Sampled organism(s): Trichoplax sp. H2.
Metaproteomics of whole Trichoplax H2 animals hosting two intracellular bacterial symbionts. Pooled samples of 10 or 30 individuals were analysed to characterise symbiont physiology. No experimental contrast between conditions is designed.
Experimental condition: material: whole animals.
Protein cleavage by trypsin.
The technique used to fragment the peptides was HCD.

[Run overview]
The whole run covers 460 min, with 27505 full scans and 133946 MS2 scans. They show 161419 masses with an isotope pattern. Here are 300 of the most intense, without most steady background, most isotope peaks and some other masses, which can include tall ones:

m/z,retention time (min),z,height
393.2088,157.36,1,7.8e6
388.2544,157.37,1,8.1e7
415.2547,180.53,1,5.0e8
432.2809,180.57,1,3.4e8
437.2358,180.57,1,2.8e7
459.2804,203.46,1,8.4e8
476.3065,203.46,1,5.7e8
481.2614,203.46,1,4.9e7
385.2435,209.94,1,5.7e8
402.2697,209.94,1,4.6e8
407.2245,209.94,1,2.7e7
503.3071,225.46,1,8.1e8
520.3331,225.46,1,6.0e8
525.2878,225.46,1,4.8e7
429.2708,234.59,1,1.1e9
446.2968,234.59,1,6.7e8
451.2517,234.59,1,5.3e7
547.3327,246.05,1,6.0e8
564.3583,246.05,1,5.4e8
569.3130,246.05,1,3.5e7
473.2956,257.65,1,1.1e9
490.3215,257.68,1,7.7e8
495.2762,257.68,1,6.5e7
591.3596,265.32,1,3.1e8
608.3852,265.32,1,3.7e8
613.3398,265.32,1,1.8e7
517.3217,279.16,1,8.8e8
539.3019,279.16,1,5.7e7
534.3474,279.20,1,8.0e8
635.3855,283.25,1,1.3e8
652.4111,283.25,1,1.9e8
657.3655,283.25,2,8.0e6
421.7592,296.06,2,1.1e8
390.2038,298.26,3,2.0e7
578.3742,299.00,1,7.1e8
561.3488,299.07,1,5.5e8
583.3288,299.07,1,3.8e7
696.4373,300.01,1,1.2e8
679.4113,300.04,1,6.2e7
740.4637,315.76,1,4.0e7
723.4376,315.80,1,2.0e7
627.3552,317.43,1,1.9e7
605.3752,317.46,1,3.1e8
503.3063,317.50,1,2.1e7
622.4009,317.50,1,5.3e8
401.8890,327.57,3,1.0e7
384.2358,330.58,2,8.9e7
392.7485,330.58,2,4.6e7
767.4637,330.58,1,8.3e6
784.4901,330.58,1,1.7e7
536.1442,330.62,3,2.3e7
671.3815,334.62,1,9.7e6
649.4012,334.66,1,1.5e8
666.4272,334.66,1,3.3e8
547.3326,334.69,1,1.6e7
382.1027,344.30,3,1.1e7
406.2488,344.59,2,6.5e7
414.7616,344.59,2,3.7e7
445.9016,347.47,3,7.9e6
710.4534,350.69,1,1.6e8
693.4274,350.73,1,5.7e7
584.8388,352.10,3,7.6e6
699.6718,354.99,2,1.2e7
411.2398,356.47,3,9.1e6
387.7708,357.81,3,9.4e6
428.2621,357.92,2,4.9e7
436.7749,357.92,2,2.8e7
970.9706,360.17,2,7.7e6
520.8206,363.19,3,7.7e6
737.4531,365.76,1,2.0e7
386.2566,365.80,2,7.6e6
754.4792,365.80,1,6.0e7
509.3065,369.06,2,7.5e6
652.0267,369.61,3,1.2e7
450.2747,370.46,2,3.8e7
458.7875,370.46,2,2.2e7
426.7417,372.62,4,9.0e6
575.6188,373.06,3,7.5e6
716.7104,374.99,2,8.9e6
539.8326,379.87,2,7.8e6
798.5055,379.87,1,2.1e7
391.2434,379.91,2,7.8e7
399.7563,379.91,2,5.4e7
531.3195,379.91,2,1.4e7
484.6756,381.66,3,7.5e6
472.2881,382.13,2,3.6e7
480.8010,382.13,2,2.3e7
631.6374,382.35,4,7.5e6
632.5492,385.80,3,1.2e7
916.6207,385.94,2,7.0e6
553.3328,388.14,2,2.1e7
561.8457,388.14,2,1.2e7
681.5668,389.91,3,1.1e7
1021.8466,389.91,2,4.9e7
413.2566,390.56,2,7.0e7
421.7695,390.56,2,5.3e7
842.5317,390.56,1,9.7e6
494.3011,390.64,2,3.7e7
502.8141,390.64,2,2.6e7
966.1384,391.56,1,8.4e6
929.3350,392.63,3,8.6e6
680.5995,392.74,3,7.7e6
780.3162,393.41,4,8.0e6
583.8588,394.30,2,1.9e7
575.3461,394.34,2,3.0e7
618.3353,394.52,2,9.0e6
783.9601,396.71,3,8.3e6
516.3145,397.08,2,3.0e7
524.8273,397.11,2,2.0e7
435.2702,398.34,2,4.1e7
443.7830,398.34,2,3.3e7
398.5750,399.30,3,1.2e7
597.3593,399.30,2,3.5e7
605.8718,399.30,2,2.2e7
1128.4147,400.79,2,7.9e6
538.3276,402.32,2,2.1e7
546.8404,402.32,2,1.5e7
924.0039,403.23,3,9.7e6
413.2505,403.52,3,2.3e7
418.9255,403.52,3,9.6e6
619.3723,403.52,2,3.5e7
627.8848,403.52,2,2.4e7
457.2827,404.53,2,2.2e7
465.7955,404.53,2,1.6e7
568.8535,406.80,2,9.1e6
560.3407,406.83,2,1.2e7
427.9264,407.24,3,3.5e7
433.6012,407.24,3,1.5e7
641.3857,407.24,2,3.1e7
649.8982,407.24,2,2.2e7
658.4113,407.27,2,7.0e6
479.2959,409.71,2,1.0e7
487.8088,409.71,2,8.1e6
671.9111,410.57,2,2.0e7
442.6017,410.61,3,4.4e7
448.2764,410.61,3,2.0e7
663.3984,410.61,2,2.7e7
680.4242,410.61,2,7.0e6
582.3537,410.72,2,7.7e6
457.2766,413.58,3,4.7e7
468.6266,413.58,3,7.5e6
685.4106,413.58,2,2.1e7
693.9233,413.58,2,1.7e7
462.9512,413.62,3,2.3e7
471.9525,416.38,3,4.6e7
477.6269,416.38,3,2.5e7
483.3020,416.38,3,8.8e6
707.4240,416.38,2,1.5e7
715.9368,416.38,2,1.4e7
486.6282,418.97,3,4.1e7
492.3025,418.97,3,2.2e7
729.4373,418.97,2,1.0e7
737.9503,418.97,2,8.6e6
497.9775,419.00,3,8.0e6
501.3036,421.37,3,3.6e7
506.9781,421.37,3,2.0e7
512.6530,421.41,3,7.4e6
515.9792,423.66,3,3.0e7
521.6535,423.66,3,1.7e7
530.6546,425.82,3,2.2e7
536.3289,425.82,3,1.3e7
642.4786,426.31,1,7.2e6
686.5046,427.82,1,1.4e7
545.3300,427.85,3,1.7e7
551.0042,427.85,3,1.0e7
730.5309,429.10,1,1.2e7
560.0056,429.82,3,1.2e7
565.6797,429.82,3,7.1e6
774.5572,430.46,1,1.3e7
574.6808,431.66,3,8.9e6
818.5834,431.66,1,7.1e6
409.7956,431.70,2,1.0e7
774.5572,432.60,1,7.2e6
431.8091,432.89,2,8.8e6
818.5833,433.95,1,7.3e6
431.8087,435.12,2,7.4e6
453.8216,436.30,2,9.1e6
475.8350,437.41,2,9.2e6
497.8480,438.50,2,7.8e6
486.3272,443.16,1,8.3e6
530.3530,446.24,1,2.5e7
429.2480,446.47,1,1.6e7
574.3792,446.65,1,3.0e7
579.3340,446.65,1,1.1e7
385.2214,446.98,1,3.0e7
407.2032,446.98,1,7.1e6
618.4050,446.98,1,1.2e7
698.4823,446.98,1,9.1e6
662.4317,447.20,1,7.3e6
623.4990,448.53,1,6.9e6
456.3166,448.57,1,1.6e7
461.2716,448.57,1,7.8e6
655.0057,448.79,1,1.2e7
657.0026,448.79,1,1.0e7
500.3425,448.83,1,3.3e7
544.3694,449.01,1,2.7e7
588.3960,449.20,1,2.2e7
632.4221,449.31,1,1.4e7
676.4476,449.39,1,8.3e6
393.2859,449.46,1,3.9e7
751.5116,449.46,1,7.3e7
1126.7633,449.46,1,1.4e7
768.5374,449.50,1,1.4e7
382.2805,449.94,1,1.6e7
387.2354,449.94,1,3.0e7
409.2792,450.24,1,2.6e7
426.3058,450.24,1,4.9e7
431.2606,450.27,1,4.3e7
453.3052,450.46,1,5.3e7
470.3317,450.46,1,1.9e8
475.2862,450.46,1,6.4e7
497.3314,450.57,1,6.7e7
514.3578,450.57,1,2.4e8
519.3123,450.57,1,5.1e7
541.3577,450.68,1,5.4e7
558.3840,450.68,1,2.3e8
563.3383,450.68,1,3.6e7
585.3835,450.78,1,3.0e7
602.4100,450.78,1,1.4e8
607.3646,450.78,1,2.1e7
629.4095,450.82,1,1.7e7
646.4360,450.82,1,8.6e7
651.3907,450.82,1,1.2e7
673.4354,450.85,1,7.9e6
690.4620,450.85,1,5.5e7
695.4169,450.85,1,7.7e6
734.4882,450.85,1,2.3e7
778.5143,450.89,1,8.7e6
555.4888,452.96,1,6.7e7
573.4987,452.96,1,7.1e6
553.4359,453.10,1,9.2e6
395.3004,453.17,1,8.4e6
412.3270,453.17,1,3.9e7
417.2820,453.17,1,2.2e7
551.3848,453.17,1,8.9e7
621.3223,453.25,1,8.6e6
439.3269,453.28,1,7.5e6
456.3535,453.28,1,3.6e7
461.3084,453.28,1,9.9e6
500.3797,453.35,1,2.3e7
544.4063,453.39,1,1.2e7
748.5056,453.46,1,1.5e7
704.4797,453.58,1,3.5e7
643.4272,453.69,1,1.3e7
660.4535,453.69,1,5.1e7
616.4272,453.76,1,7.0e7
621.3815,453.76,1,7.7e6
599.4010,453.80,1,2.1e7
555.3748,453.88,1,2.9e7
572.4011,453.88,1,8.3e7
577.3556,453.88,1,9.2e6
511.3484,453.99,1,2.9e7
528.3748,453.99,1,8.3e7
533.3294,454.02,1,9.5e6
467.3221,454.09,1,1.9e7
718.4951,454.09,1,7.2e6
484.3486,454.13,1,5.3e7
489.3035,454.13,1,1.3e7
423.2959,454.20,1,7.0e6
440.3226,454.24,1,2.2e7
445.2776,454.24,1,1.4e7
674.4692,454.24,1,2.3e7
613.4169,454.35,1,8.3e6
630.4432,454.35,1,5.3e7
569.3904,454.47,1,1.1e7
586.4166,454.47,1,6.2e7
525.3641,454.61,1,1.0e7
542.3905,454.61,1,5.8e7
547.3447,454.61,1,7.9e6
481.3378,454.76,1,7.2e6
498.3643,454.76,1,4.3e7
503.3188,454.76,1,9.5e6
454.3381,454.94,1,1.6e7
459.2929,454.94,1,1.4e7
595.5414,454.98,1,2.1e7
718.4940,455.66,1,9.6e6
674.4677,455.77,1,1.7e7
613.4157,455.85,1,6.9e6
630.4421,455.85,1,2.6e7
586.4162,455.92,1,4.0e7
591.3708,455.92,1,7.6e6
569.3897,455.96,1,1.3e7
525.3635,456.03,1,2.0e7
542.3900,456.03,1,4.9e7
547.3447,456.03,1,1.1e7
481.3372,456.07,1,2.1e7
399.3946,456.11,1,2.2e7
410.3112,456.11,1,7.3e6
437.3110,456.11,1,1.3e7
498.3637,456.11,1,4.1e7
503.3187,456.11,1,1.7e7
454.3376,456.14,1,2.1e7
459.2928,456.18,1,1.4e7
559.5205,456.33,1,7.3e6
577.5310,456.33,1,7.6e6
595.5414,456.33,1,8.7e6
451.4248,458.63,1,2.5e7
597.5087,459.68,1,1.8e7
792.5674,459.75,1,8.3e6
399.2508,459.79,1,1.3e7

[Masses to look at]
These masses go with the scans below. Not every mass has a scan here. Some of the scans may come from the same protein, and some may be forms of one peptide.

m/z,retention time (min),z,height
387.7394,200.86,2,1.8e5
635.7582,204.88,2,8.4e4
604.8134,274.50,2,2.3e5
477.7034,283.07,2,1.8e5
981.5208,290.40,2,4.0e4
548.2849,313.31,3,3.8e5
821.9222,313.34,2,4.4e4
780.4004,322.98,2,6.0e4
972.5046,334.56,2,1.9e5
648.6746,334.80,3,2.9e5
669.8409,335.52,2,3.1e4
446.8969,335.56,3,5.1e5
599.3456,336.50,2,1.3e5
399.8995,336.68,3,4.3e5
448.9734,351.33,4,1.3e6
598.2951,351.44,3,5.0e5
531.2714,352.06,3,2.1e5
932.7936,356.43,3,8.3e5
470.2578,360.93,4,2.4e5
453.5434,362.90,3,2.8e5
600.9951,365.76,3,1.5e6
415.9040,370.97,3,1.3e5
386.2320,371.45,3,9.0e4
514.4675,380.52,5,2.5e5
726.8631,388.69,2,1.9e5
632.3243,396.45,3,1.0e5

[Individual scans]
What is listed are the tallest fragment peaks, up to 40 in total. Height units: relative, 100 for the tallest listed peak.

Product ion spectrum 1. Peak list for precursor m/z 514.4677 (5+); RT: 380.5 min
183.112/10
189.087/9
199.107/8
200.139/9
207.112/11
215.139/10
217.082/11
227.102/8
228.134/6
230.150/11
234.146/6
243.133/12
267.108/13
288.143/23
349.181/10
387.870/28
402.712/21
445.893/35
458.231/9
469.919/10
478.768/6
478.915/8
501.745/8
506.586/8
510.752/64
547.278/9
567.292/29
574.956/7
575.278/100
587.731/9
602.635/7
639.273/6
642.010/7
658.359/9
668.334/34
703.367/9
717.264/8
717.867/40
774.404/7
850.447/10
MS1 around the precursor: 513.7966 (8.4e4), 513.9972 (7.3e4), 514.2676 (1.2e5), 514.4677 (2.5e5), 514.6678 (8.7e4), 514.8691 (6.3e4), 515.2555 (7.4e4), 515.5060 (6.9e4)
Sequence: HESEGVKRPISDVLSETKPESSR at M+1
Certainty: 90%
Not ruled out: none
Protein: Survival of motor neuron-related-splicing factor 30 (TRIADDRAFT_5809, B3S2B8, Trichoplax adhaerens)
Peak annotations:
183.112/10 = ?
189.087/9 = int(ES-CO)
199.107/8 = int(PE-CO)
200.139/9 = ?
207.112/11 = ?
215.139/10 = ?
217.082/11 = int(ES)
227.102/8 = int(PE)
228.134/6 = ?
230.150/11 = int(TK)
234.146/6 = ?
243.133/12 = ?
267.108/13 = b2
288.143/23 = y5^2+
349.181/10 = y3
387.870/28 = ?
402.712/21 = y7^2+
445.893/35 = b12^3+
458.231/9 = y8-H2O^2+
469.919/10 = ?
478.768/6 = ?
478.915/8 = b13^3+
501.745/8 = y9-H2O^2+
506.586/8 = ?
510.752/64 = y9^2+
547.278/9 = ?
567.292/29 = y10^2+
574.956/7 = ?
575.278/100 = y5
587.731/9 = ?
602.635/7 = ?
639.273/6 = b6
642.010/7 = ?
658.359/9 = ?
668.334/34 = b12^2+
703.367/9 = y6
717.264/8 = ?
717.867/40 = b13^2+
774.404/7 = b14^2+
850.447/10 = ?

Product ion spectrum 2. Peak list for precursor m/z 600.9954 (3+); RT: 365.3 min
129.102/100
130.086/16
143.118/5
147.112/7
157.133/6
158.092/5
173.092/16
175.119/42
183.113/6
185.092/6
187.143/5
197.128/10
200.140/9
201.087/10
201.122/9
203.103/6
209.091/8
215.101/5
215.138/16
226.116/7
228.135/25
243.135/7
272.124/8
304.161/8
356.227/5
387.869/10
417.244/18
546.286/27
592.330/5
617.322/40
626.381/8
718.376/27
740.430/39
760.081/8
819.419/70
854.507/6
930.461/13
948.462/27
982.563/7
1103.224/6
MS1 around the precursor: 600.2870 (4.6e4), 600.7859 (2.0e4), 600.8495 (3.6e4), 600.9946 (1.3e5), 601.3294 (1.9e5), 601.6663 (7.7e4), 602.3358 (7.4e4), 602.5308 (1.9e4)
Sequence: LKAEALNIETTAELER
Certainty: 98%
Not ruled out: none
Protein: Major vault protein (TRIADDRAFT_64160, B3S4E2, Trichoplax adhaerens)
Peak annotations:
129.102/100 = ?
130.086/16 = ?
143.118/5 = ?
147.112/7 = ?
157.133/6 = ?
158.092/5 = y1-NH3
173.092/16 = int(TA)
175.119/42 = y1
183.113/6 = ?
185.092/6 = int(TT-H2O)
187.143/5 = ?
197.128/10 = ?
200.140/9 = int(KA)
201.087/10 = int(AE)
201.122/9 = ?
203.103/6 = int(TT)
209.091/8 = ?
215.101/5 = ?
215.138/16 = int(IE-CO)
226.116/7 = ?
228.135/25 = int(LN)
243.135/7 = int(IE)
272.124/8 = int(AEA)
304.161/8 = y2
356.227/5 = ?
387.869/10 = ?
417.244/18 = y3
546.286/27 = y4
592.330/5 = ?
617.322/40 = y5
626.381/8 = b6
718.376/27 = y6
740.430/39 = b7
760.081/8 = ?
819.419/70 = y7
854.507/6 = ?
930.461/13 = y8-H2O
948.462/27 = y8
982.563/7 = b9
1103.224/6 = ?

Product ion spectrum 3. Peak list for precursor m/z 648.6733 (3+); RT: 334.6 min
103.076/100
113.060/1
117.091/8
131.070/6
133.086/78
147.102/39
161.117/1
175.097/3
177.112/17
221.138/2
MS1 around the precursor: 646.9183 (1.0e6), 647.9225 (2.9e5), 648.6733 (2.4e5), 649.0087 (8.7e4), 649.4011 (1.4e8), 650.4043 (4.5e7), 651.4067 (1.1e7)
Sequence: NLLELQAQSAAVESSGQAK
Certainty: 60%
Not ruled out: none
Protein: Major vault protein (TRIADDRAFT_64160, B3S4E2, Trichoplax adhaerens), if the peptide is right
Peak annotations: none made

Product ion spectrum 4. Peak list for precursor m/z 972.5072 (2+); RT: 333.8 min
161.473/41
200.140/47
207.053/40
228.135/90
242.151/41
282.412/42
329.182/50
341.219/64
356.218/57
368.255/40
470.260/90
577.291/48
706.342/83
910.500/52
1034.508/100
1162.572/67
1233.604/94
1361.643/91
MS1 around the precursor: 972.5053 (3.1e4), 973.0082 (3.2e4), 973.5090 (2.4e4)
Sequence: NLLELQAQSAAVESSGQAK
Certainty: 99%
Not ruled out: none
Protein: Major vault protein (TRIADDRAFT_64160, B3S4E2, Trichoplax adhaerens)
Peak annotations:
161.473/41 = ?
200.140/47 = a2
207.053/40 = ?
228.135/90 = b2
242.151/41 = int(LQ)
282.412/42 = ?
329.182/50 = y3-NH3
341.219/64 = b3
356.218/57 = int(LLE)
368.255/40 = ?
470.260/90 = b4
577.291/48 = y6
706.342/83 = y7
910.500/52 = b8
1034.508/100 = y11
1162.572/67 = y12
1233.604/94 = y13
1361.643/91 = ?

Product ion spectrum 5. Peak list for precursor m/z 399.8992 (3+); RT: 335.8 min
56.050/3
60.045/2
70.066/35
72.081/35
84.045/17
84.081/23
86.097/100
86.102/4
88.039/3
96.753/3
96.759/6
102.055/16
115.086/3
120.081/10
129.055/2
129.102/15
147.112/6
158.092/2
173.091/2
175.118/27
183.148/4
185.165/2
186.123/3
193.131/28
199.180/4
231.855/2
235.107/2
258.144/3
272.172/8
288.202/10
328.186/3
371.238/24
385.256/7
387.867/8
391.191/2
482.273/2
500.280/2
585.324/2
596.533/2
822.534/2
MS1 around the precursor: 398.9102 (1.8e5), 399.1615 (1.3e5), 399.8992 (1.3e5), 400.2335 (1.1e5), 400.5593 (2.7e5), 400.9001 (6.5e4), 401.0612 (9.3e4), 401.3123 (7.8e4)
Sequence: KEVEVIEPVR
Certainty: 99%
Not ruled out: none
Protein: Major vault protein (TRIADDRAFT_64160, B3S4E2, Trichoplax adhaerens)
Peak annotations:
56.050/3 = ?
60.045/2 = ?
70.066/35 = imm(P)
72.081/35 = imm(V)
84.045/17 = imm(E-H2O)
84.081/23 = imm(K-NH3)
86.097/100 = imm(L/I)
86.102/4 = ?
88.039/3 = ?
96.753/3 = ?
96.759/6 = ?
102.055/16 = imm(E)
115.086/3 = ?
120.081/10 = ?
129.055/2 = ?
129.102/15 = ?
147.112/6 = ?
158.092/2 = y1-NH3
173.091/2 = ?
175.118/27 = y1
183.148/4 = ?
185.165/2 = ?
186.123/3 = y3^2+
193.131/28 = ?
199.180/4 = ?
231.855/2 = ?
235.107/2 = ?
258.144/3 = b2
272.172/8 = ?
288.202/10 = ?
328.186/3 = int(VEV)
371.238/24 = y3
385.256/7 = ?
387.867/8 = ?
391.191/2 = ?
482.273/2 = y4-H2O
500.280/2 = y4
585.324/2 = b5
596.533/2 = ?
822.534/2 = ?

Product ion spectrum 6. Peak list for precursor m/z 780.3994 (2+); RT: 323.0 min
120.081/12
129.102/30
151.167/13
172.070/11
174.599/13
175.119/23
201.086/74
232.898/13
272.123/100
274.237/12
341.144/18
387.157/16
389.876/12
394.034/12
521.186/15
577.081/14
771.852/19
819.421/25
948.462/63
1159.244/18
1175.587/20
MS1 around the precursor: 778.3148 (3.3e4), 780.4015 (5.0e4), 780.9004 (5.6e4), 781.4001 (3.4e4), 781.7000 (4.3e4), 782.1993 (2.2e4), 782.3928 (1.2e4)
Relative to scan 2, the neutral mass is about 241.18 Da lighter. The peaks in common include that scan's y1, y7 and y8.
Sequence: AEALNIETTAELER
Certainty: 90%
Not ruled out: none
Protein: Major vault protein (TRIADDRAFT_64160, B3S4E2, Trichoplax adhaerens)
Peak annotations:
120.081/12 = ?
129.102/30 = ?
151.167/13 = ?
172.070/11 = ?
174.599/13 = ?
175.119/23 = y1
201.086/74 = b2
232.898/13 = ?
272.123/100 = b3
274.237/12 = ?
341.144/18 = ?
387.157/16 = ?
389.876/12 = ?
394.034/12 = ?
521.186/15 = ?
577.081/14 = ?
771.852/19 = ?
819.421/25 = y7
948.462/63 = y8
1159.244/18 = ?
1175.587/20 = y10

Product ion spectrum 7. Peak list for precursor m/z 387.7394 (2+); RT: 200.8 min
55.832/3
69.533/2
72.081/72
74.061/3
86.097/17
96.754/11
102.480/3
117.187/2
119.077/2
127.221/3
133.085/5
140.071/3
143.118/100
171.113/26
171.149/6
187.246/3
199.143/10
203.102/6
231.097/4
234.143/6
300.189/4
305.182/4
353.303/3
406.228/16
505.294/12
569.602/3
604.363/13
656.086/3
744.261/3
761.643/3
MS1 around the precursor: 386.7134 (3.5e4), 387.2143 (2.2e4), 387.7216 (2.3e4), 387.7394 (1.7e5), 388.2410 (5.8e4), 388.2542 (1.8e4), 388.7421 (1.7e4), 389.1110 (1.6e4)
Sequence: AVVVTASK
Certainty: 99%
Not ruled out: none
Protein: C-CAP/cofactor C-like domain-containing protein (TRIADDRAFT_63338, B3S128, Trichoplax adhaerens)
Peak annotations:
55.832/3 = ?
69.533/2 = ?
72.081/72 = imm(V)
74.061/3 = imm(T)
86.097/17 = ?
96.754/11 = ?
102.480/3 = ?
117.187/2 = ?
119.077/2 = ?
127.221/3 = ?
133.085/5 = ?
140.071/3 = ?
143.118/100 = a2
171.113/26 = b2
171.149/6 = int(VV-CO)
187.246/3 = ?
199.143/10 = int(VV)
203.102/6 = ?
231.097/4 = ?
234.143/6 = y2
300.189/4 = int(VVT)
305.182/4 = y3
353.303/3 = ?
406.228/16 = y4
505.294/12 = y5
569.602/3 = ?
604.363/13 = y6
656.086/3 = ?
744.261/3 = ?
761.643/3 = ?

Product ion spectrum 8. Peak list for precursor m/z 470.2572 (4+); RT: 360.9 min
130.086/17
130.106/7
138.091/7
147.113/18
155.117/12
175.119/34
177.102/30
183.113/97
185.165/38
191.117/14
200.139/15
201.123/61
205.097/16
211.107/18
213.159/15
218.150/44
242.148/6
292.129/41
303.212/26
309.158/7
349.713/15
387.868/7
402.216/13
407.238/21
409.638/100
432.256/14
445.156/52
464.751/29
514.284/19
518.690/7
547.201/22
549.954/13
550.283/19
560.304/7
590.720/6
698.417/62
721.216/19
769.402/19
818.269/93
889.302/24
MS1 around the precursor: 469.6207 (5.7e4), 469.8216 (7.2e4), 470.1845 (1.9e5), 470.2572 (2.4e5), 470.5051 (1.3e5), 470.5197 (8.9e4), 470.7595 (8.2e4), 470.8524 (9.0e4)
Sequence: VLQSGPHKLDDKNIDAK
Certainty: 90%
Not ruled out: none
Protein: RRM domain-containing protein (TRIADDRAFT_28865, B3S4I1, Trichoplax adhaerens)
Peak annotations:
130.086/17 = y1-NH3
130.106/7 = ?
138.091/7 = ?
147.113/18 = y1
155.117/12 = ?
175.119/34 = ?
177.102/30 = ?
183.113/97 = ?
185.165/38 = a2
191.117/14 = ?
200.139/15 = y2-H2O
201.123/61 = y2-NH3
205.097/16 = ?
211.107/18 = ?
213.159/15 = b2
218.150/44 = y2
242.148/6 = ?
292.129/41 = ?
303.212/26 = ?
309.158/7 = ?
349.713/15 = ?
387.868/7 = ?
402.216/13 = y7^2+
407.238/21 = ?
409.638/100 = ?
432.256/14 = ?
445.156/52 = ?
464.751/29 = ?
514.284/19 = ?
518.690/7 = ?
547.201/22 = ?
549.954/13 = ?
550.283/19 = ?
560.304/7 = y5
590.720/6 = ?
698.417/62 = ?
721.216/19 = ?
769.402/19 = y14^2+
818.269/93 = ?
889.302/24 = ?

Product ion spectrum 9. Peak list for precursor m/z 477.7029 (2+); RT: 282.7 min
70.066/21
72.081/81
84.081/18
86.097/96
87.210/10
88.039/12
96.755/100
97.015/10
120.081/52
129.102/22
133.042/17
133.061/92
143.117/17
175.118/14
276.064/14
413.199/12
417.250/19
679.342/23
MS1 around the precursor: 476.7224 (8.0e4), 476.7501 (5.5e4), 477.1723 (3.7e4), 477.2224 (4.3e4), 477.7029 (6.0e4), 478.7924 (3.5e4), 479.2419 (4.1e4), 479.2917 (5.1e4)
Sequence: DC[Carbamidomethyl]FDIER
Certainty: 95%
Not ruled out: none
Protein: Major vault protein (TRIADDRAFT_64160, B3S4E2, Trichoplax adhaerens)
Peak annotations:
70.066/21 = ?
72.081/81 = ?
84.081/18 = ?
86.097/96 = imm(L/I)
87.210/10 = ?
88.039/12 = a1
96.755/100 = ?
97.015/10 = ?
120.081/52 = imm(F)
129.102/22 = ?
133.042/17 = imm(C(cam))
133.061/92 = ?
143.117/17 = ?
175.118/14 = y1
276.064/14 = b2
413.199/12 = ?
417.250/19 = y3
679.342/23 = y5

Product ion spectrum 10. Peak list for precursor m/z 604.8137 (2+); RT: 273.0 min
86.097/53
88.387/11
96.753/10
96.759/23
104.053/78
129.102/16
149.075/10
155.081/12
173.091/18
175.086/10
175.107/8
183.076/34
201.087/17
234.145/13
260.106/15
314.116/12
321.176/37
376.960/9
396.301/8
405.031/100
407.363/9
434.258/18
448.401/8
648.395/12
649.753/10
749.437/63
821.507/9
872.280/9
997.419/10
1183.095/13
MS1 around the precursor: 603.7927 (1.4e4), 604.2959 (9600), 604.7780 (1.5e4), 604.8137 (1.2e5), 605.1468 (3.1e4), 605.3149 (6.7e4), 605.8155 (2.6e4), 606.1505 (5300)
Sequence: EAMQTTIISSK
Certainty: 99%
Not ruled out: none
Protein: C-CAP/cofactor C-like domain-containing protein (TRIADDRAFT_63338, B3S128, Trichoplax adhaerens)
Peak annotations:
86.097/53 = imm(L/I)
88.387/11 = ?
96.753/10 = ?
96.759/23 = ?
104.053/78 = imm(M)
129.102/16 = y1-H2O
149.075/10 = ?
155.081/12 = ?
173.091/18 = a2
175.086/10 = ?
175.107/8 = ?
183.076/34 = b2-H2O
201.087/17 = b2
234.145/13 = y2
260.106/15 = int(MQ)
314.116/12 = b3-H2O
321.176/37 = y3
376.960/9 = ?
396.301/8 = ?
405.031/100 = ?
407.363/9 = ?
434.258/18 = y4
448.401/8 = ?
648.395/12 = y6
649.753/10 = ?
749.437/63 = y7
821.507/9 = ?
872.280/9 = ?
997.419/10 = ?
1183.095/13 = ?

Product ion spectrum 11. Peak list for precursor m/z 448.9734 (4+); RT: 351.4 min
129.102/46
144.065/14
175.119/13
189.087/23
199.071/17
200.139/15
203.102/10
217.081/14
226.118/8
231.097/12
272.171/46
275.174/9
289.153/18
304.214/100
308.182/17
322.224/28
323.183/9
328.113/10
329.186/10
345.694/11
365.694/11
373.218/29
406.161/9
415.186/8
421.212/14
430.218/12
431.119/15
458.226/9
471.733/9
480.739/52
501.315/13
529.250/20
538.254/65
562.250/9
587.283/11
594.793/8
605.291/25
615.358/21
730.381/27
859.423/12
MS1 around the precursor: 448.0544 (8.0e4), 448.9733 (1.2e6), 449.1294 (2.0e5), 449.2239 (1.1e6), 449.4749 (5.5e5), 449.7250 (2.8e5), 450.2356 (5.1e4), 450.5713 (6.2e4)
Sequence: AKEEFLDTEDNKTPR
Certainty: 99%
Not ruled out: none
Protein: Major vault protein (TRIADDRAFT_64160, B3S4E2, Trichoplax adhaerens)
Peak annotations:
129.102/46 = ?
144.065/14 = ?
175.119/13 = y1
189.087/23 = int(DT-CO)
199.071/17 = int(DT-H2O)
200.139/15 = b2
203.102/10 = int(TE-CO)
217.081/14 = int(DT)
226.118/8 = ?
231.097/12 = int(TE)
272.171/46 = y2
275.174/9 = ?
289.153/18 = ?
304.214/100 = ?
308.182/17 = y5^2+
322.224/28 = ?
323.183/9 = ?
328.113/10 = ?
329.186/10 = b3
345.694/11 = ?
365.694/11 = y6^2+
373.218/29 = y3
406.161/9 = int(EEF)
415.186/8 = ?
421.212/14 = y7-H2O^2+
430.218/12 = y7^2+
431.119/15 = ?
458.226/9 = b4
471.733/9 = y8-H2O^2+
480.739/52 = y8^2+
501.315/13 = y4
529.250/20 = y9-H2O^2+
538.254/65 = y9^2+
562.250/9 = ?
587.283/11 = b5-H2O
594.793/8 = y10^2+
605.291/25 = b5
615.358/21 = y5
730.381/27 = y6
859.423/12 = y7

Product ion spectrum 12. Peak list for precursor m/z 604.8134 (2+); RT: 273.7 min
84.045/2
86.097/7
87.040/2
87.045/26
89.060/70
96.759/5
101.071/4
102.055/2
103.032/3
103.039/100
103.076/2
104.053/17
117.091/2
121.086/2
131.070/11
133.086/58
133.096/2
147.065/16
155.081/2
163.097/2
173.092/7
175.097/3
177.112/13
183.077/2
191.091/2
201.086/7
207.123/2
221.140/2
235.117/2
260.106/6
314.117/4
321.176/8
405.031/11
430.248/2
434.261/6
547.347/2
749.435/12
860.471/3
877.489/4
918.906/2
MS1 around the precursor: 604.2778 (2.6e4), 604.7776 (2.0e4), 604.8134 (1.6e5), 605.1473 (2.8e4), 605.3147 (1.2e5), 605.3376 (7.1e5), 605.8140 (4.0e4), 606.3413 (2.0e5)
Same precursor as scan 10. Shared peaks include that scan's b2, y3, y4 and y7.
Sequence: EAMQTTIISSK
Certainty: 99%
Not ruled out: none
Protein: C-CAP/cofactor C-like domain-containing protein (TRIADDRAFT_63338, B3S128, Trichoplax adhaerens)
Peak annotations:
84.045/2 = imm(E-H2O)
86.097/7 = imm(L/I)
87.040/2 = ?
87.045/26 = ?
89.060/70 = ?
96.759/5 = ?
101.071/4 = imm(Q)
102.055/2 = a1
103.032/3 = ?
103.039/100 = ?
103.076/2 = ?
104.053/17 = imm(M)
117.091/2 = ?
121.086/2 = ?
131.070/11 = ?
133.086/58 = ?
133.096/2 = ?
147.065/16 = ?
155.081/2 = ?
163.097/2 = ?
173.092/7 = a2
175.097/3 = ?
177.112/13 = ?
183.077/2 = b2-H2O
191.091/2 = ?
201.086/7 = b2
207.123/2 = ?
221.140/2 = ?
235.117/2 = ?
260.106/6 = ?
314.117/4 = b3-H2O
321.176/8 = y3
405.031/11 = ?
430.248/2 = y8-H2O^2+
434.261/6 = y4
547.347/2 = y5
749.435/12 = y7
860.471/3 = y8-NH3
877.489/4 = y8
918.906/2 = ?

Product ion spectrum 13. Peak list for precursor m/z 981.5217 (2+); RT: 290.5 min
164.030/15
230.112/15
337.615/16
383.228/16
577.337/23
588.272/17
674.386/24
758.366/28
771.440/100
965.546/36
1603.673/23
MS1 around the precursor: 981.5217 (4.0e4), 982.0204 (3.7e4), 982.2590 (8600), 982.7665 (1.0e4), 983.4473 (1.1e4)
Sequence: DVSAVSAGAPAAPPPPPPPAPV
Certainty: 90%
Not ruled out: none
Protein: C-CAP/cofactor C-like domain-containing protein (TRIADDRAFT_63338, B3S128, Trichoplax adhaerens)
Peak annotations:
164.030/15 = ?
230.112/15 = ?
337.615/16 = ?
383.228/16 = y4
577.337/23 = y6
588.272/17 = ?
674.386/24 = y7
758.366/28 = b9
771.440/100 = y8
965.546/36 = y10
1603.673/23 = ?

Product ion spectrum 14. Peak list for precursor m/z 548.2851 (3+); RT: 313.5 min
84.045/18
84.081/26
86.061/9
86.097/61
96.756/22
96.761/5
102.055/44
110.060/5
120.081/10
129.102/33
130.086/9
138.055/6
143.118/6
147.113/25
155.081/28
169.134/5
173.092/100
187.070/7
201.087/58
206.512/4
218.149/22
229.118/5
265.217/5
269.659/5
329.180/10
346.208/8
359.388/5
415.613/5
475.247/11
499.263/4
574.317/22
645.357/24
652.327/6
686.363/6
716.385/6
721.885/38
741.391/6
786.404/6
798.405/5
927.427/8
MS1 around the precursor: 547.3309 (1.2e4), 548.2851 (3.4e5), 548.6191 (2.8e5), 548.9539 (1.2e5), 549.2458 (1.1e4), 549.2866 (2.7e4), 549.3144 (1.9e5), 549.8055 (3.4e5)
Sequence: AEAARIEGEAAVEQAK
Certainty: 99%
Not ruled out: none
Protein: Major vault protein (TRIADDRAFT_64160, B3S4E2, Trichoplax adhaerens)
Peak annotations:
84.045/18 = imm(E-H2O)
84.081/26 = imm(K-NH3)
86.061/9 = ?
86.097/61 = imm(L/I)
96.756/22 = ?
96.761/5 = ?
102.055/44 = imm(E)
110.060/5 = ?
120.081/10 = ?
129.102/33 = y1-H2O
130.086/9 = y1-NH3
138.055/6 = ?
143.118/6 = ?
147.113/25 = y1
155.081/28 = ?
169.134/5 = ?
173.092/100 = a2
187.070/7 = int(EG)
201.087/58 = b2
206.512/4 = ?
218.149/22 = y2
229.118/5 = int(VE)
265.217/5 = ?
269.659/5 = ?
329.180/10 = y3-NH3
346.208/8 = y3
359.388/5 = ?
415.613/5 = ?
475.247/11 = y4
499.263/4 = b5
574.317/22 = y5
645.357/24 = y6
652.327/6 = ?
686.363/6 = y13^2+
716.385/6 = y7
721.885/38 = y14^2+
741.391/6 = b7
786.404/6 = y15^2+
798.405/5 = b8
927.427/8 = ?

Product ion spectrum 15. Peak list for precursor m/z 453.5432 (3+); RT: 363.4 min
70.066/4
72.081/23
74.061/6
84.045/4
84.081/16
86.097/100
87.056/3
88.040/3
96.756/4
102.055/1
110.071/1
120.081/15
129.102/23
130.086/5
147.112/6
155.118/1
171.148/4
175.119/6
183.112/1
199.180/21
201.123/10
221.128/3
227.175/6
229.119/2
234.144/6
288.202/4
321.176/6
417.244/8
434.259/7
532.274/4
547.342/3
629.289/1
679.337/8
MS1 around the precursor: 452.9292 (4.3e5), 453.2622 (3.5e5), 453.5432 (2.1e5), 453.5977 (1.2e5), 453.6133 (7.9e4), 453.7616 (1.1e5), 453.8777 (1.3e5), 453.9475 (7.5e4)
Against scan 9, the neutral mass is about 404.22 Da heavier. Shared peaks include scan 9's y1, y3 and y5.
Sequence: TFRDC[Carbamidomethyl]FDIER
Certainty: 90%
Not ruled out: none
Protein: Major vault protein (TRIADDRAFT_64160, B3S4E2, Trichoplax adhaerens)
Peak annotations:
70.066/4 = ?
72.081/23 = ?
74.061/6 = a1
84.045/4 = imm(E-H2O)
84.081/16 = ?
86.097/100 = imm(L/I)
87.056/3 = ?
88.040/3 = imm(D)
96.756/4 = ?
102.055/1 = imm(E)
110.071/1 = ?
120.081/15 = imm(F)
129.102/23 = ?
130.086/5 = ?
147.112/6 = ?
155.118/1 = ?
171.148/4 = ?
175.119/6 = y1
183.112/1 = ?
199.180/21 = ?
201.123/10 = int(DI-CO)
221.128/3 = a2
227.175/6 = ?
229.119/2 = int(DI)
234.144/6 = ?
288.202/4 = ?
321.176/6 = ?
417.244/8 = y3
434.259/7 = ?
532.274/4 = y4
547.342/3 = ?
629.289/1 = y9^2+
679.337/8 = y5

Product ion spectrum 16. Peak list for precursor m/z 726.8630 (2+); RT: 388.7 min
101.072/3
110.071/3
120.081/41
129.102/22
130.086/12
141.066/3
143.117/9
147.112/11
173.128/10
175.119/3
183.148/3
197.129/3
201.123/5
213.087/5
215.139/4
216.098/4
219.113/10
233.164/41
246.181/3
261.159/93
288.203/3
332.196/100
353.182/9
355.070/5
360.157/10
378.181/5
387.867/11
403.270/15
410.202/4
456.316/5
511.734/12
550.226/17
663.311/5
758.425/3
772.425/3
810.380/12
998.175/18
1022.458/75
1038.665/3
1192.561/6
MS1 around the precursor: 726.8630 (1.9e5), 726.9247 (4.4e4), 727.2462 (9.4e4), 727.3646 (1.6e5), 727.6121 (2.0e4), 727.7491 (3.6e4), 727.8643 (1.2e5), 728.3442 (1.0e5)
Sequence: LFAVPDFIGDAC[Carbamidomethyl]K
Certainty: 99%
Not ruled out: none
Protein: Major vault protein (TRIADDRAFT_64160, B3S4E2, Trichoplax adhaerens)
Peak annotations:
101.072/3 = ?
110.071/3 = ?
120.081/41 = imm(F)
129.102/22 = y1-H2O
130.086/12 = y1-NH3
141.066/3 = ?
143.117/9 = ?
147.112/11 = y1
173.128/10 = ?
175.119/3 = ?
183.148/3 = ?
197.129/3 = int(VP)
201.123/5 = ?
213.087/5 = int(PD)
215.139/4 = ?
216.098/4 = ?
219.113/10 = int(FA)
233.164/41 = a2
246.181/3 = ?
261.159/93 = b2
288.203/3 = ?
332.196/100 = b3
353.182/9 = ?
355.070/5 = ?
360.157/10 = int(PDF)
378.181/5 = y3
387.867/11 = ?
403.270/15 = ?
410.202/4 = ?
456.316/5 = ?
511.734/12 = y9^2+
550.226/17 = y5
663.311/5 = y6
758.425/3 = ?
772.425/3 = ?
810.380/12 = y7
998.175/18 = ?
1022.458/75 = y9
1038.665/3 = ?
1192.561/6 = y11

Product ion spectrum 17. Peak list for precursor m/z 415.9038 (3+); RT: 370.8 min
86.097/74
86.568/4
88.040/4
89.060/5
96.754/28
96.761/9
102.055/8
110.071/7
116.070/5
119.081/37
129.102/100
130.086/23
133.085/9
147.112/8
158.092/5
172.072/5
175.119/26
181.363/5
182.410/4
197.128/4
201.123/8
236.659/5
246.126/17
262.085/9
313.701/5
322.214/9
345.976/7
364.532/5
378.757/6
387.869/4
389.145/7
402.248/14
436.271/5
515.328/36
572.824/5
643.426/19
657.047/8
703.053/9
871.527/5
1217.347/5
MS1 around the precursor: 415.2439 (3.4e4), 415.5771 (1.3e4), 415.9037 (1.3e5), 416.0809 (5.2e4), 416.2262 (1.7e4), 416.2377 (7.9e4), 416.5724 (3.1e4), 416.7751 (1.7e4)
Sequence: TC[Carbamidomethyl]LDIKLLNR
Certainty: 99%
Not ruled out: none
Protein: Fibrinogen C-terminal domain-containing protein (TRIADDRAFT_59876, B3S6P2, Trichoplax adhaerens)
Peak annotations:
86.097/74 = imm(L/I)
86.568/4 = ?
88.040/4 = imm(D)
89.060/5 = ?
96.754/28 = ?
96.761/9 = ?
102.055/8 = ?
110.071/7 = ?
116.070/5 = ?
119.081/37 = ?
129.102/100 = ?
130.086/23 = ?
133.085/9 = ?
147.112/8 = ?
158.092/5 = y1-NH3
172.072/5 = ?
175.119/26 = y1
181.363/5 = ?
182.410/4 = ?
197.128/4 = ?
201.123/8 = ?
236.659/5 = ?
246.126/17 = ?
262.085/9 = b2
313.701/5 = y5-NH3^2+
322.214/9 = y5^2+
345.976/7 = ?
364.532/5 = ?
378.757/6 = y6^2+
387.869/4 = ?
389.145/7 = int(C[Carbamidomethyl]LD)
402.248/14 = y3
436.271/5 = y7^2+
515.328/36 = y4
572.824/5 = y9^2+
643.426/19 = y5
657.047/8 = ?
703.053/9 = ?
871.527/5 = y7
1217.347/5 = ?

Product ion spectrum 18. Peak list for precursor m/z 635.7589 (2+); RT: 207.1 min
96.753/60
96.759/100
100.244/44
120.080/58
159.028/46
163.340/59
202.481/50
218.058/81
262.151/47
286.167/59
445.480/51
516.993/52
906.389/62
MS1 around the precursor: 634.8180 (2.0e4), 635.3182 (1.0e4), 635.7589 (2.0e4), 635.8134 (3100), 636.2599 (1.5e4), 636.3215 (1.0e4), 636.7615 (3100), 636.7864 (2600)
Sequence: GC[Carbamidomethyl]FGNQTEDSR
Certainty: 90%
Not ruled out: none
Protein: Guanine nucleotide-binding protein G(s) subunit alpha (TRIADDRAFT_35829, B3RVD7, Trichoplax adhaerens)
Peak annotations:
96.753/60 = ?
96.759/100 = ?
100.244/44 = ?
120.080/58 = imm(F)
159.028/46 = ?
163.340/59 = ?
202.481/50 = ?
218.058/81 = b2
262.151/47 = y2
286.167/59 = ?
445.480/51 = ?
516.993/52 = ?
906.389/62 = y8

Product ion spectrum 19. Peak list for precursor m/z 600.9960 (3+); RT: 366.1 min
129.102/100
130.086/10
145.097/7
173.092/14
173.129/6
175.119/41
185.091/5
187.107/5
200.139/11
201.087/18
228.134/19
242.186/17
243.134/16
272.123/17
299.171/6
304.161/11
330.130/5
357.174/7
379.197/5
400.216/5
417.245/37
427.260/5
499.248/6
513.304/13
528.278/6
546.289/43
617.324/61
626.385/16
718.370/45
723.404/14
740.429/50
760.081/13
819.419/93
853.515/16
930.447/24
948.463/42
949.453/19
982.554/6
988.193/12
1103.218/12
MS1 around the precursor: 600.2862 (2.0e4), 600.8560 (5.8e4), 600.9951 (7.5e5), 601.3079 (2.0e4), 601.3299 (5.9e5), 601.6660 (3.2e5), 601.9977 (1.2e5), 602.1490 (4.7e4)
The same precursor as scan 2. Recurring here: that scan's y1, y2, y3, y4, y5, y6, y7 and y8.
Sequence: LKAEALNIETTAELER
Certainty: 99%
Not ruled out: none
Protein: Major vault protein (TRIADDRAFT_64160, B3S4E2, Trichoplax adhaerens)
Peak annotations:
129.102/100 = ?
130.086/10 = ?
145.097/7 = int(TA-CO)
173.092/14 = int(TA)
173.129/6 = ?
175.119/41 = y1
185.091/5 = ?
187.107/5 = ?
200.139/11 = int(KA)
201.087/18 = int(AE)
228.134/19 = int(LN)
242.186/17 = b2
243.134/16 = int(IE)
272.123/17 = int(AEA)
299.171/6 = int(ALN)
304.161/11 = y2
330.130/5 = ?
357.174/7 = int(NIE)
379.197/5 = ?
400.216/5 = y3-NH3
417.245/37 = y3
427.260/5 = b8^2+
499.248/6 = ?
513.304/13 = b5
528.278/6 = y4-H2O
546.289/43 = y4
617.324/61 = y5
626.385/16 = b6
718.370/45 = y6
723.404/14 = b7-NH3
740.429/50 = b7
760.081/13 = ?
819.419/93 = y7
853.515/16 = b8
930.447/24 = y8-H2O
948.463/42 = y8
949.453/19 = ?
982.554/6 = b9
988.193/12 = ?
1103.218/12 = ?

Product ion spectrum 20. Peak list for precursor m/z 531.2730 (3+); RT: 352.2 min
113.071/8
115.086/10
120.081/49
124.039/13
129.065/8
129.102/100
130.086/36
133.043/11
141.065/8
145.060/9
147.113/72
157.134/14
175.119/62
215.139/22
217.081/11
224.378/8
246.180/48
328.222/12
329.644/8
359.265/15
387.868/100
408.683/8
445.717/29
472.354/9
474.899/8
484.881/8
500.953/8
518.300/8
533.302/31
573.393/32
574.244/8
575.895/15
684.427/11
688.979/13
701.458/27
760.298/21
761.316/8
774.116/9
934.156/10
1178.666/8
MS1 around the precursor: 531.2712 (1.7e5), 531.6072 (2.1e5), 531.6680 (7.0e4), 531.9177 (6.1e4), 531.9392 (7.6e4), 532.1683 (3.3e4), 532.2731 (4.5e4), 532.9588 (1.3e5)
Sequence: GSDKDAEGMQTLLVK
Certainty: 99%
Not ruled out: none
Protein: a variant or close relative of Uncharacterized protein (TRIADDRAFT_50539, B3S1J2, Trichoplax adhaerens)
Peak annotations:
113.071/8 = ?
115.086/10 = ?
120.081/49 = ?
124.039/13 = ?
129.065/8 = ?
129.102/100 = y1-H2O
130.086/36 = y1-NH3
133.043/11 = ?
141.065/8 = ?
145.060/9 = b2
147.113/72 = y1
157.134/14 = ?
175.119/62 = ?
215.139/22 = ?
217.081/11 = ?
224.378/8 = ?
246.180/48 = y2
328.222/12 = int(TLL)
329.644/8 = ?
359.265/15 = y3
387.868/100 = ?
408.683/8 = ?
445.717/29 = ?
472.354/9 = y4
474.899/8 = ?
484.881/8 = ?
500.953/8 = ?
518.300/8 = ?
533.302/31 = ?
573.393/32 = y5
574.244/8 = b6
575.895/15 = ?
684.427/11 = y6-NH3
688.979/13 = ?
701.458/27 = y6
760.298/21 = b8
761.316/8 = ?
774.116/9 = ?
934.156/10 = ?
1178.666/8 = ?

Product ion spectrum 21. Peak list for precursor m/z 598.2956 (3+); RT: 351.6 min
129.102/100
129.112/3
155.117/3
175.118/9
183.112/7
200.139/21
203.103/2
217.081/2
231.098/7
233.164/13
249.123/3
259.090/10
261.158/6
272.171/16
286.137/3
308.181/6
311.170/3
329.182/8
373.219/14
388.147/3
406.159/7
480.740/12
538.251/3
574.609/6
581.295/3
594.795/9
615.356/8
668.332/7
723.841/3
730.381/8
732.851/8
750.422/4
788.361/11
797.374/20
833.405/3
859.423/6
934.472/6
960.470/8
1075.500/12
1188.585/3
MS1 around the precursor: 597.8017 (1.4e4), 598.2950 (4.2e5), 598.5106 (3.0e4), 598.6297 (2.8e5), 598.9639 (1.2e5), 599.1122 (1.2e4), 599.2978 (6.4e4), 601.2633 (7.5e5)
Same neutral mass as scan 11, in a different charge state and at about the same time. The peaks in common include that scan's y3, y5, y5^2+, y6, y7, y8^2+, y9^2+ and y10^2+.
Sequence: AKEEFLDTEDNKTPR
Certainty: 99%
Not ruled out: none
Protein: Major vault protein (TRIADDRAFT_64160, B3S4E2, Trichoplax adhaerens)
Peak annotations:
129.102/100 = ?
129.112/3 = imm(R)
155.117/3 = ?
175.118/9 = y1
183.112/7 = b2-NH3
200.139/21 = b2
203.103/2 = int(TE-CO)
217.081/2 = int(DT)
231.098/7 = int(TE)
233.164/13 = int(FL-CO)
249.123/3 = ?
259.090/10 = int(EE)
261.158/6 = int(FL)
272.171/16 = y2
286.137/3 = ?
308.181/6 = y5^2+
311.170/3 = b3-H2O
329.182/8 = b3
373.219/14 = y3
388.147/3 = int(EEF-H2O)
406.159/7 = int(EEF)
480.740/12 = y8^2+
538.251/3 = y9^2+
574.609/6 = ?
581.295/3 = ?
594.795/9 = y10^2+
615.356/8 = y5
668.332/7 = y11^2+
723.841/3 = y12-H2O^2+
730.381/8 = y6
732.851/8 = y12^2+
750.422/4 = ?
788.361/11 = y13-H2O^2+
797.374/20 = y13^2+
833.405/3 = b7
859.423/6 = y7
934.472/6 = ?
960.470/8 = y8
1075.500/12 = y9
1188.585/3 = y10

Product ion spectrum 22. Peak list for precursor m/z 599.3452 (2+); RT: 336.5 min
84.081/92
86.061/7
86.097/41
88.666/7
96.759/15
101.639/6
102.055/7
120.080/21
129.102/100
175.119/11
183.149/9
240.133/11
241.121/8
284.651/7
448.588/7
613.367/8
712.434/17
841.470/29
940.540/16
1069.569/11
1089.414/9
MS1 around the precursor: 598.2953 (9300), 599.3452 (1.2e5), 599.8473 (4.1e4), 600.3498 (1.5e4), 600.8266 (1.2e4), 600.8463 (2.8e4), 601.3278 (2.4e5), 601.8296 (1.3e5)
Sequence: KEVEVIEPVR
Certainty: 99%
Not ruled out: none
Protein: Major vault protein (TRIADDRAFT_64160, B3S4E2, Trichoplax adhaerens)
Peak annotations:
84.081/92 = imm(K-NH3)
86.061/7 = ?
86.097/41 = imm(L/I)
88.666/7 = ?
96.759/15 = ?
101.639/6 = ?
102.055/7 = imm(E)
120.080/21 = ?
129.102/100 = ?
175.119/11 = y1
183.149/9 = ?
240.133/11 = b2-H2O
241.121/8 = b2-NH3
284.651/7 = b5-NH3^2+
448.588/7 = ?
613.367/8 = y5
712.434/17 = y6
841.470/29 = y7
940.540/16 = y8
1069.569/11 = y9
1089.414/9 = ?

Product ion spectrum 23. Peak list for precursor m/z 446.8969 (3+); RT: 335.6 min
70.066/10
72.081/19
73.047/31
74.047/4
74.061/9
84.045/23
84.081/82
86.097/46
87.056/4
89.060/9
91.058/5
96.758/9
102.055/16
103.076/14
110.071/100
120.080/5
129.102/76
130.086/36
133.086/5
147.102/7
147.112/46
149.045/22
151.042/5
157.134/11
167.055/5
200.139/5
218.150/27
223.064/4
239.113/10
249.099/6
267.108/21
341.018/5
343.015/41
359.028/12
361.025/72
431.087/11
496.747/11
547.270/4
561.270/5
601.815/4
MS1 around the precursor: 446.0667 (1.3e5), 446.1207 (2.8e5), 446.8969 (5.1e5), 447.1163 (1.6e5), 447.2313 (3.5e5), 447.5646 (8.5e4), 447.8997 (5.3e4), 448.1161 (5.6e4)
Sequence: HEAQRLEQEAK
Certainty: 90%
Not ruled out: none
Protein: Major vault protein (TRIADDRAFT_64160, B3S4E2, Trichoplax adhaerens)
Peak annotations:
70.066/10 = ?
72.081/19 = ?
73.047/31 = ?
74.047/4 = ?
74.061/9 = y1^2+
84.045/23 = imm(E-H2O)
84.081/82 = imm(K-NH3)
86.097/46 = imm(L/I)
87.056/4 = ?
89.060/9 = ?
91.058/5 = ?
96.758/9 = ?
102.055/16 = imm(E)
103.076/14 = ?
110.071/100 = imm(H)
120.080/5 = ?
129.102/76 = y1-H2O
130.086/36 = y1-NH3
133.086/5 = ?
147.102/7 = ?
147.112/46 = y1
149.045/22 = ?
151.042/5 = ?
157.134/11 = ?
167.055/5 = ?
200.139/5 = y2-H2O
218.150/27 = y2
223.064/4 = ?
239.113/10 = a2
249.099/6 = b2-H2O
267.108/21 = b2
341.018/5 = ?
343.015/41 = ?
359.028/12 = ?
361.025/72 = ?
431.087/11 = ?
496.747/11 = b8^2+
547.270/4 = ?
561.270/5 = b9^2+
601.815/4 = ?

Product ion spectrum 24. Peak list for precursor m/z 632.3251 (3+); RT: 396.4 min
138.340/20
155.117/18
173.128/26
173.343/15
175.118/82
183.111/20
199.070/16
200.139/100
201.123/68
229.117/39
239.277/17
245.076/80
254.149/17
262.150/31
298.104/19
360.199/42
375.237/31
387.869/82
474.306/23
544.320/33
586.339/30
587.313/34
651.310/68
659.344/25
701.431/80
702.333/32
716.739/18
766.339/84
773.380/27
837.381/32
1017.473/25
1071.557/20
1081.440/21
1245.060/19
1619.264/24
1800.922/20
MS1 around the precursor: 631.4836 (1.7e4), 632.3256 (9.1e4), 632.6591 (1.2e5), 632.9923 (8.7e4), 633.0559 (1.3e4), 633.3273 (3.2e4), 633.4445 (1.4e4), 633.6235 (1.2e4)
Sequence: no confident match

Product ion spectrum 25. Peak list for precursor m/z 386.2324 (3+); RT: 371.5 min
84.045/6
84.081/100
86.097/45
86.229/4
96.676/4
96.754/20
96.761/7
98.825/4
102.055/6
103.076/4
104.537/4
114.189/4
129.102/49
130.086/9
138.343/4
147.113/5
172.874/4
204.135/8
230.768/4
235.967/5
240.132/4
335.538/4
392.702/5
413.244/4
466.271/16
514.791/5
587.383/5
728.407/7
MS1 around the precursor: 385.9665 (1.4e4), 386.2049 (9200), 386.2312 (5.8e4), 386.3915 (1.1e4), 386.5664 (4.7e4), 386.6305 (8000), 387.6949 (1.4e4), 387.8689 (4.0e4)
Sequence: KPPVFRLDGK
Certainty: 85%
Not ruled out: none
Protein: C-CAP/cofactor C-like domain-containing protein (TRIADDRAFT_63338, B3S128, Trichoplax adhaerens)
Peak annotations:
84.045/6 = ?
84.081/100 = imm(K-NH3)
86.097/45 = imm(L/I)
86.229/4 = ?
96.676/4 = ?
96.754/20 = ?
96.761/7 = ?
98.825/4 = ?
102.055/6 = ?
103.076/4 = ?
104.537/4 = ?
114.189/4 = ?
129.102/49 = y1-H2O
130.086/9 = y1-NH3
138.343/4 = ?
147.113/5 = y1
172.874/4 = ?
204.135/8 = y2
230.768/4 = ?
235.967/5 = ?
240.132/4 = ?
335.538/4 = ?
392.702/5 = ?
413.244/4 = ?
466.271/16 = y8^2+
514.791/5 = y9^2+
587.383/5 = ?
728.407/7 = int(PVFRLD)

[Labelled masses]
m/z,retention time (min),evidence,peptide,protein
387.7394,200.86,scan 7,AVVVTASK,C-CAP/cofactor C-like domain-containing protein (B3S128)
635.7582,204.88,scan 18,GC[Carbamidomethyl]FGNQTEDSR,Guanine nucleotide-binding protein G(s) subunit alpha (B3RVD7)
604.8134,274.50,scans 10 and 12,EAMQTTIISSK,C-CAP/cofactor C-like domain-containing protein (B3S128)
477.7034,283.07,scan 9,DC[Carbamidomethyl]FDIER,Major vault protein (B3S4E2)
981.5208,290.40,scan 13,DVSAVSAGAPAAPPPPPPPAPV,C-CAP/cofactor C-like domain-containing protein (B3S128)
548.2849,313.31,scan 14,AEAARIEGEAAVEQAK,Major vault protein (B3S4E2)
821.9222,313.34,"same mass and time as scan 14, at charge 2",AEAARIEGEAAVEQAK,Major vault protein (B3S4E2)
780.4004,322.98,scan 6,AEALNIETTAELER,Major vault protein (B3S4E2)
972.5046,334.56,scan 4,NLLELQAQSAAVESSGQAK,Major vault protein (B3S4E2)
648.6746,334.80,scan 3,NLLELQAQSAAVESSGQAK (uncertain),"Major vault protein (B3S4E2), if the peptide is right"
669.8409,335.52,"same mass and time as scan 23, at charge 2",HEAQRLEQEAK,Major vault protein (B3S4E2)
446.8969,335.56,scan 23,HEAQRLEQEAK,Major vault protein (B3S4E2)
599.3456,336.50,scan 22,KEVEVIEPVR,Major vault protein (B3S4E2)
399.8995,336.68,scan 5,KEVEVIEPVR,Major vault protein (B3S4E2)
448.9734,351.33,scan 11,AKEEFLDTEDNKTPR,Major vault protein (B3S4E2)
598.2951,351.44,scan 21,AKEEFLDTEDNKTPR,Major vault protein (B3S4E2)
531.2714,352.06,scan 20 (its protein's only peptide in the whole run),GSDKDAEGMQTLLVK,a variant or close relative of Uncharacterized protein (B3S1J2) (rests on one peptide)
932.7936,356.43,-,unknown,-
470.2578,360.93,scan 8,VLQSGPHKLDDKNIDAK,RRM domain-containing protein (B3S4I1)
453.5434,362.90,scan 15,TFRDC[Carbamidomethyl]FDIER,Major vault protein (B3S4E2)
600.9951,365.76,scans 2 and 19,LKAEALNIETTAELER,Major vault protein (B3S4E2)
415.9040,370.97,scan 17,TC[Carbamidomethyl]LDIKLLNR,Fibrinogen C-terminal domain-containing protein (B3S6P2)
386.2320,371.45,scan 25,KPPVFRLDGK,C-CAP/cofactor C-like domain-containing protein (B3S128)
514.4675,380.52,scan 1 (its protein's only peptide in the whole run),HESEGVKRPISDVLSETKPESSR at M+1,Survival of motor neuron-related-splicing factor 30 (B3S2B8) (rests on one peptide)
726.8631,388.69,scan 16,LFAVPDFIGDAC[Carbamidomethyl]K,Major vault protein (B3S4E2)
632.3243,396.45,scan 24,unknown,-

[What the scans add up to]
- Scans 2, 4, 5, 6, 9, 11, 14, 15, 16, 19, 21, 22 and 23: 10 peptides of Major vault protein (TRIADDRAFT_64160, B3S4E2, Trichoplax adhaerens). These scans cover residues 164-173, 243-252, 345-359, 565-577, 669-679, 699-717 and 724-755 of its 856 residues. Scan 3 may belong here too.
- Scans 7, 10, 12, 13 and 25: 4 peptides of C-CAP/cofactor C-like domain-containing protein (TRIADDRAFT_63338, B3S128, Trichoplax adhaerens). These scans cover residues 58-65, 186-207, 281-290 and 386-396 of its 441 residues.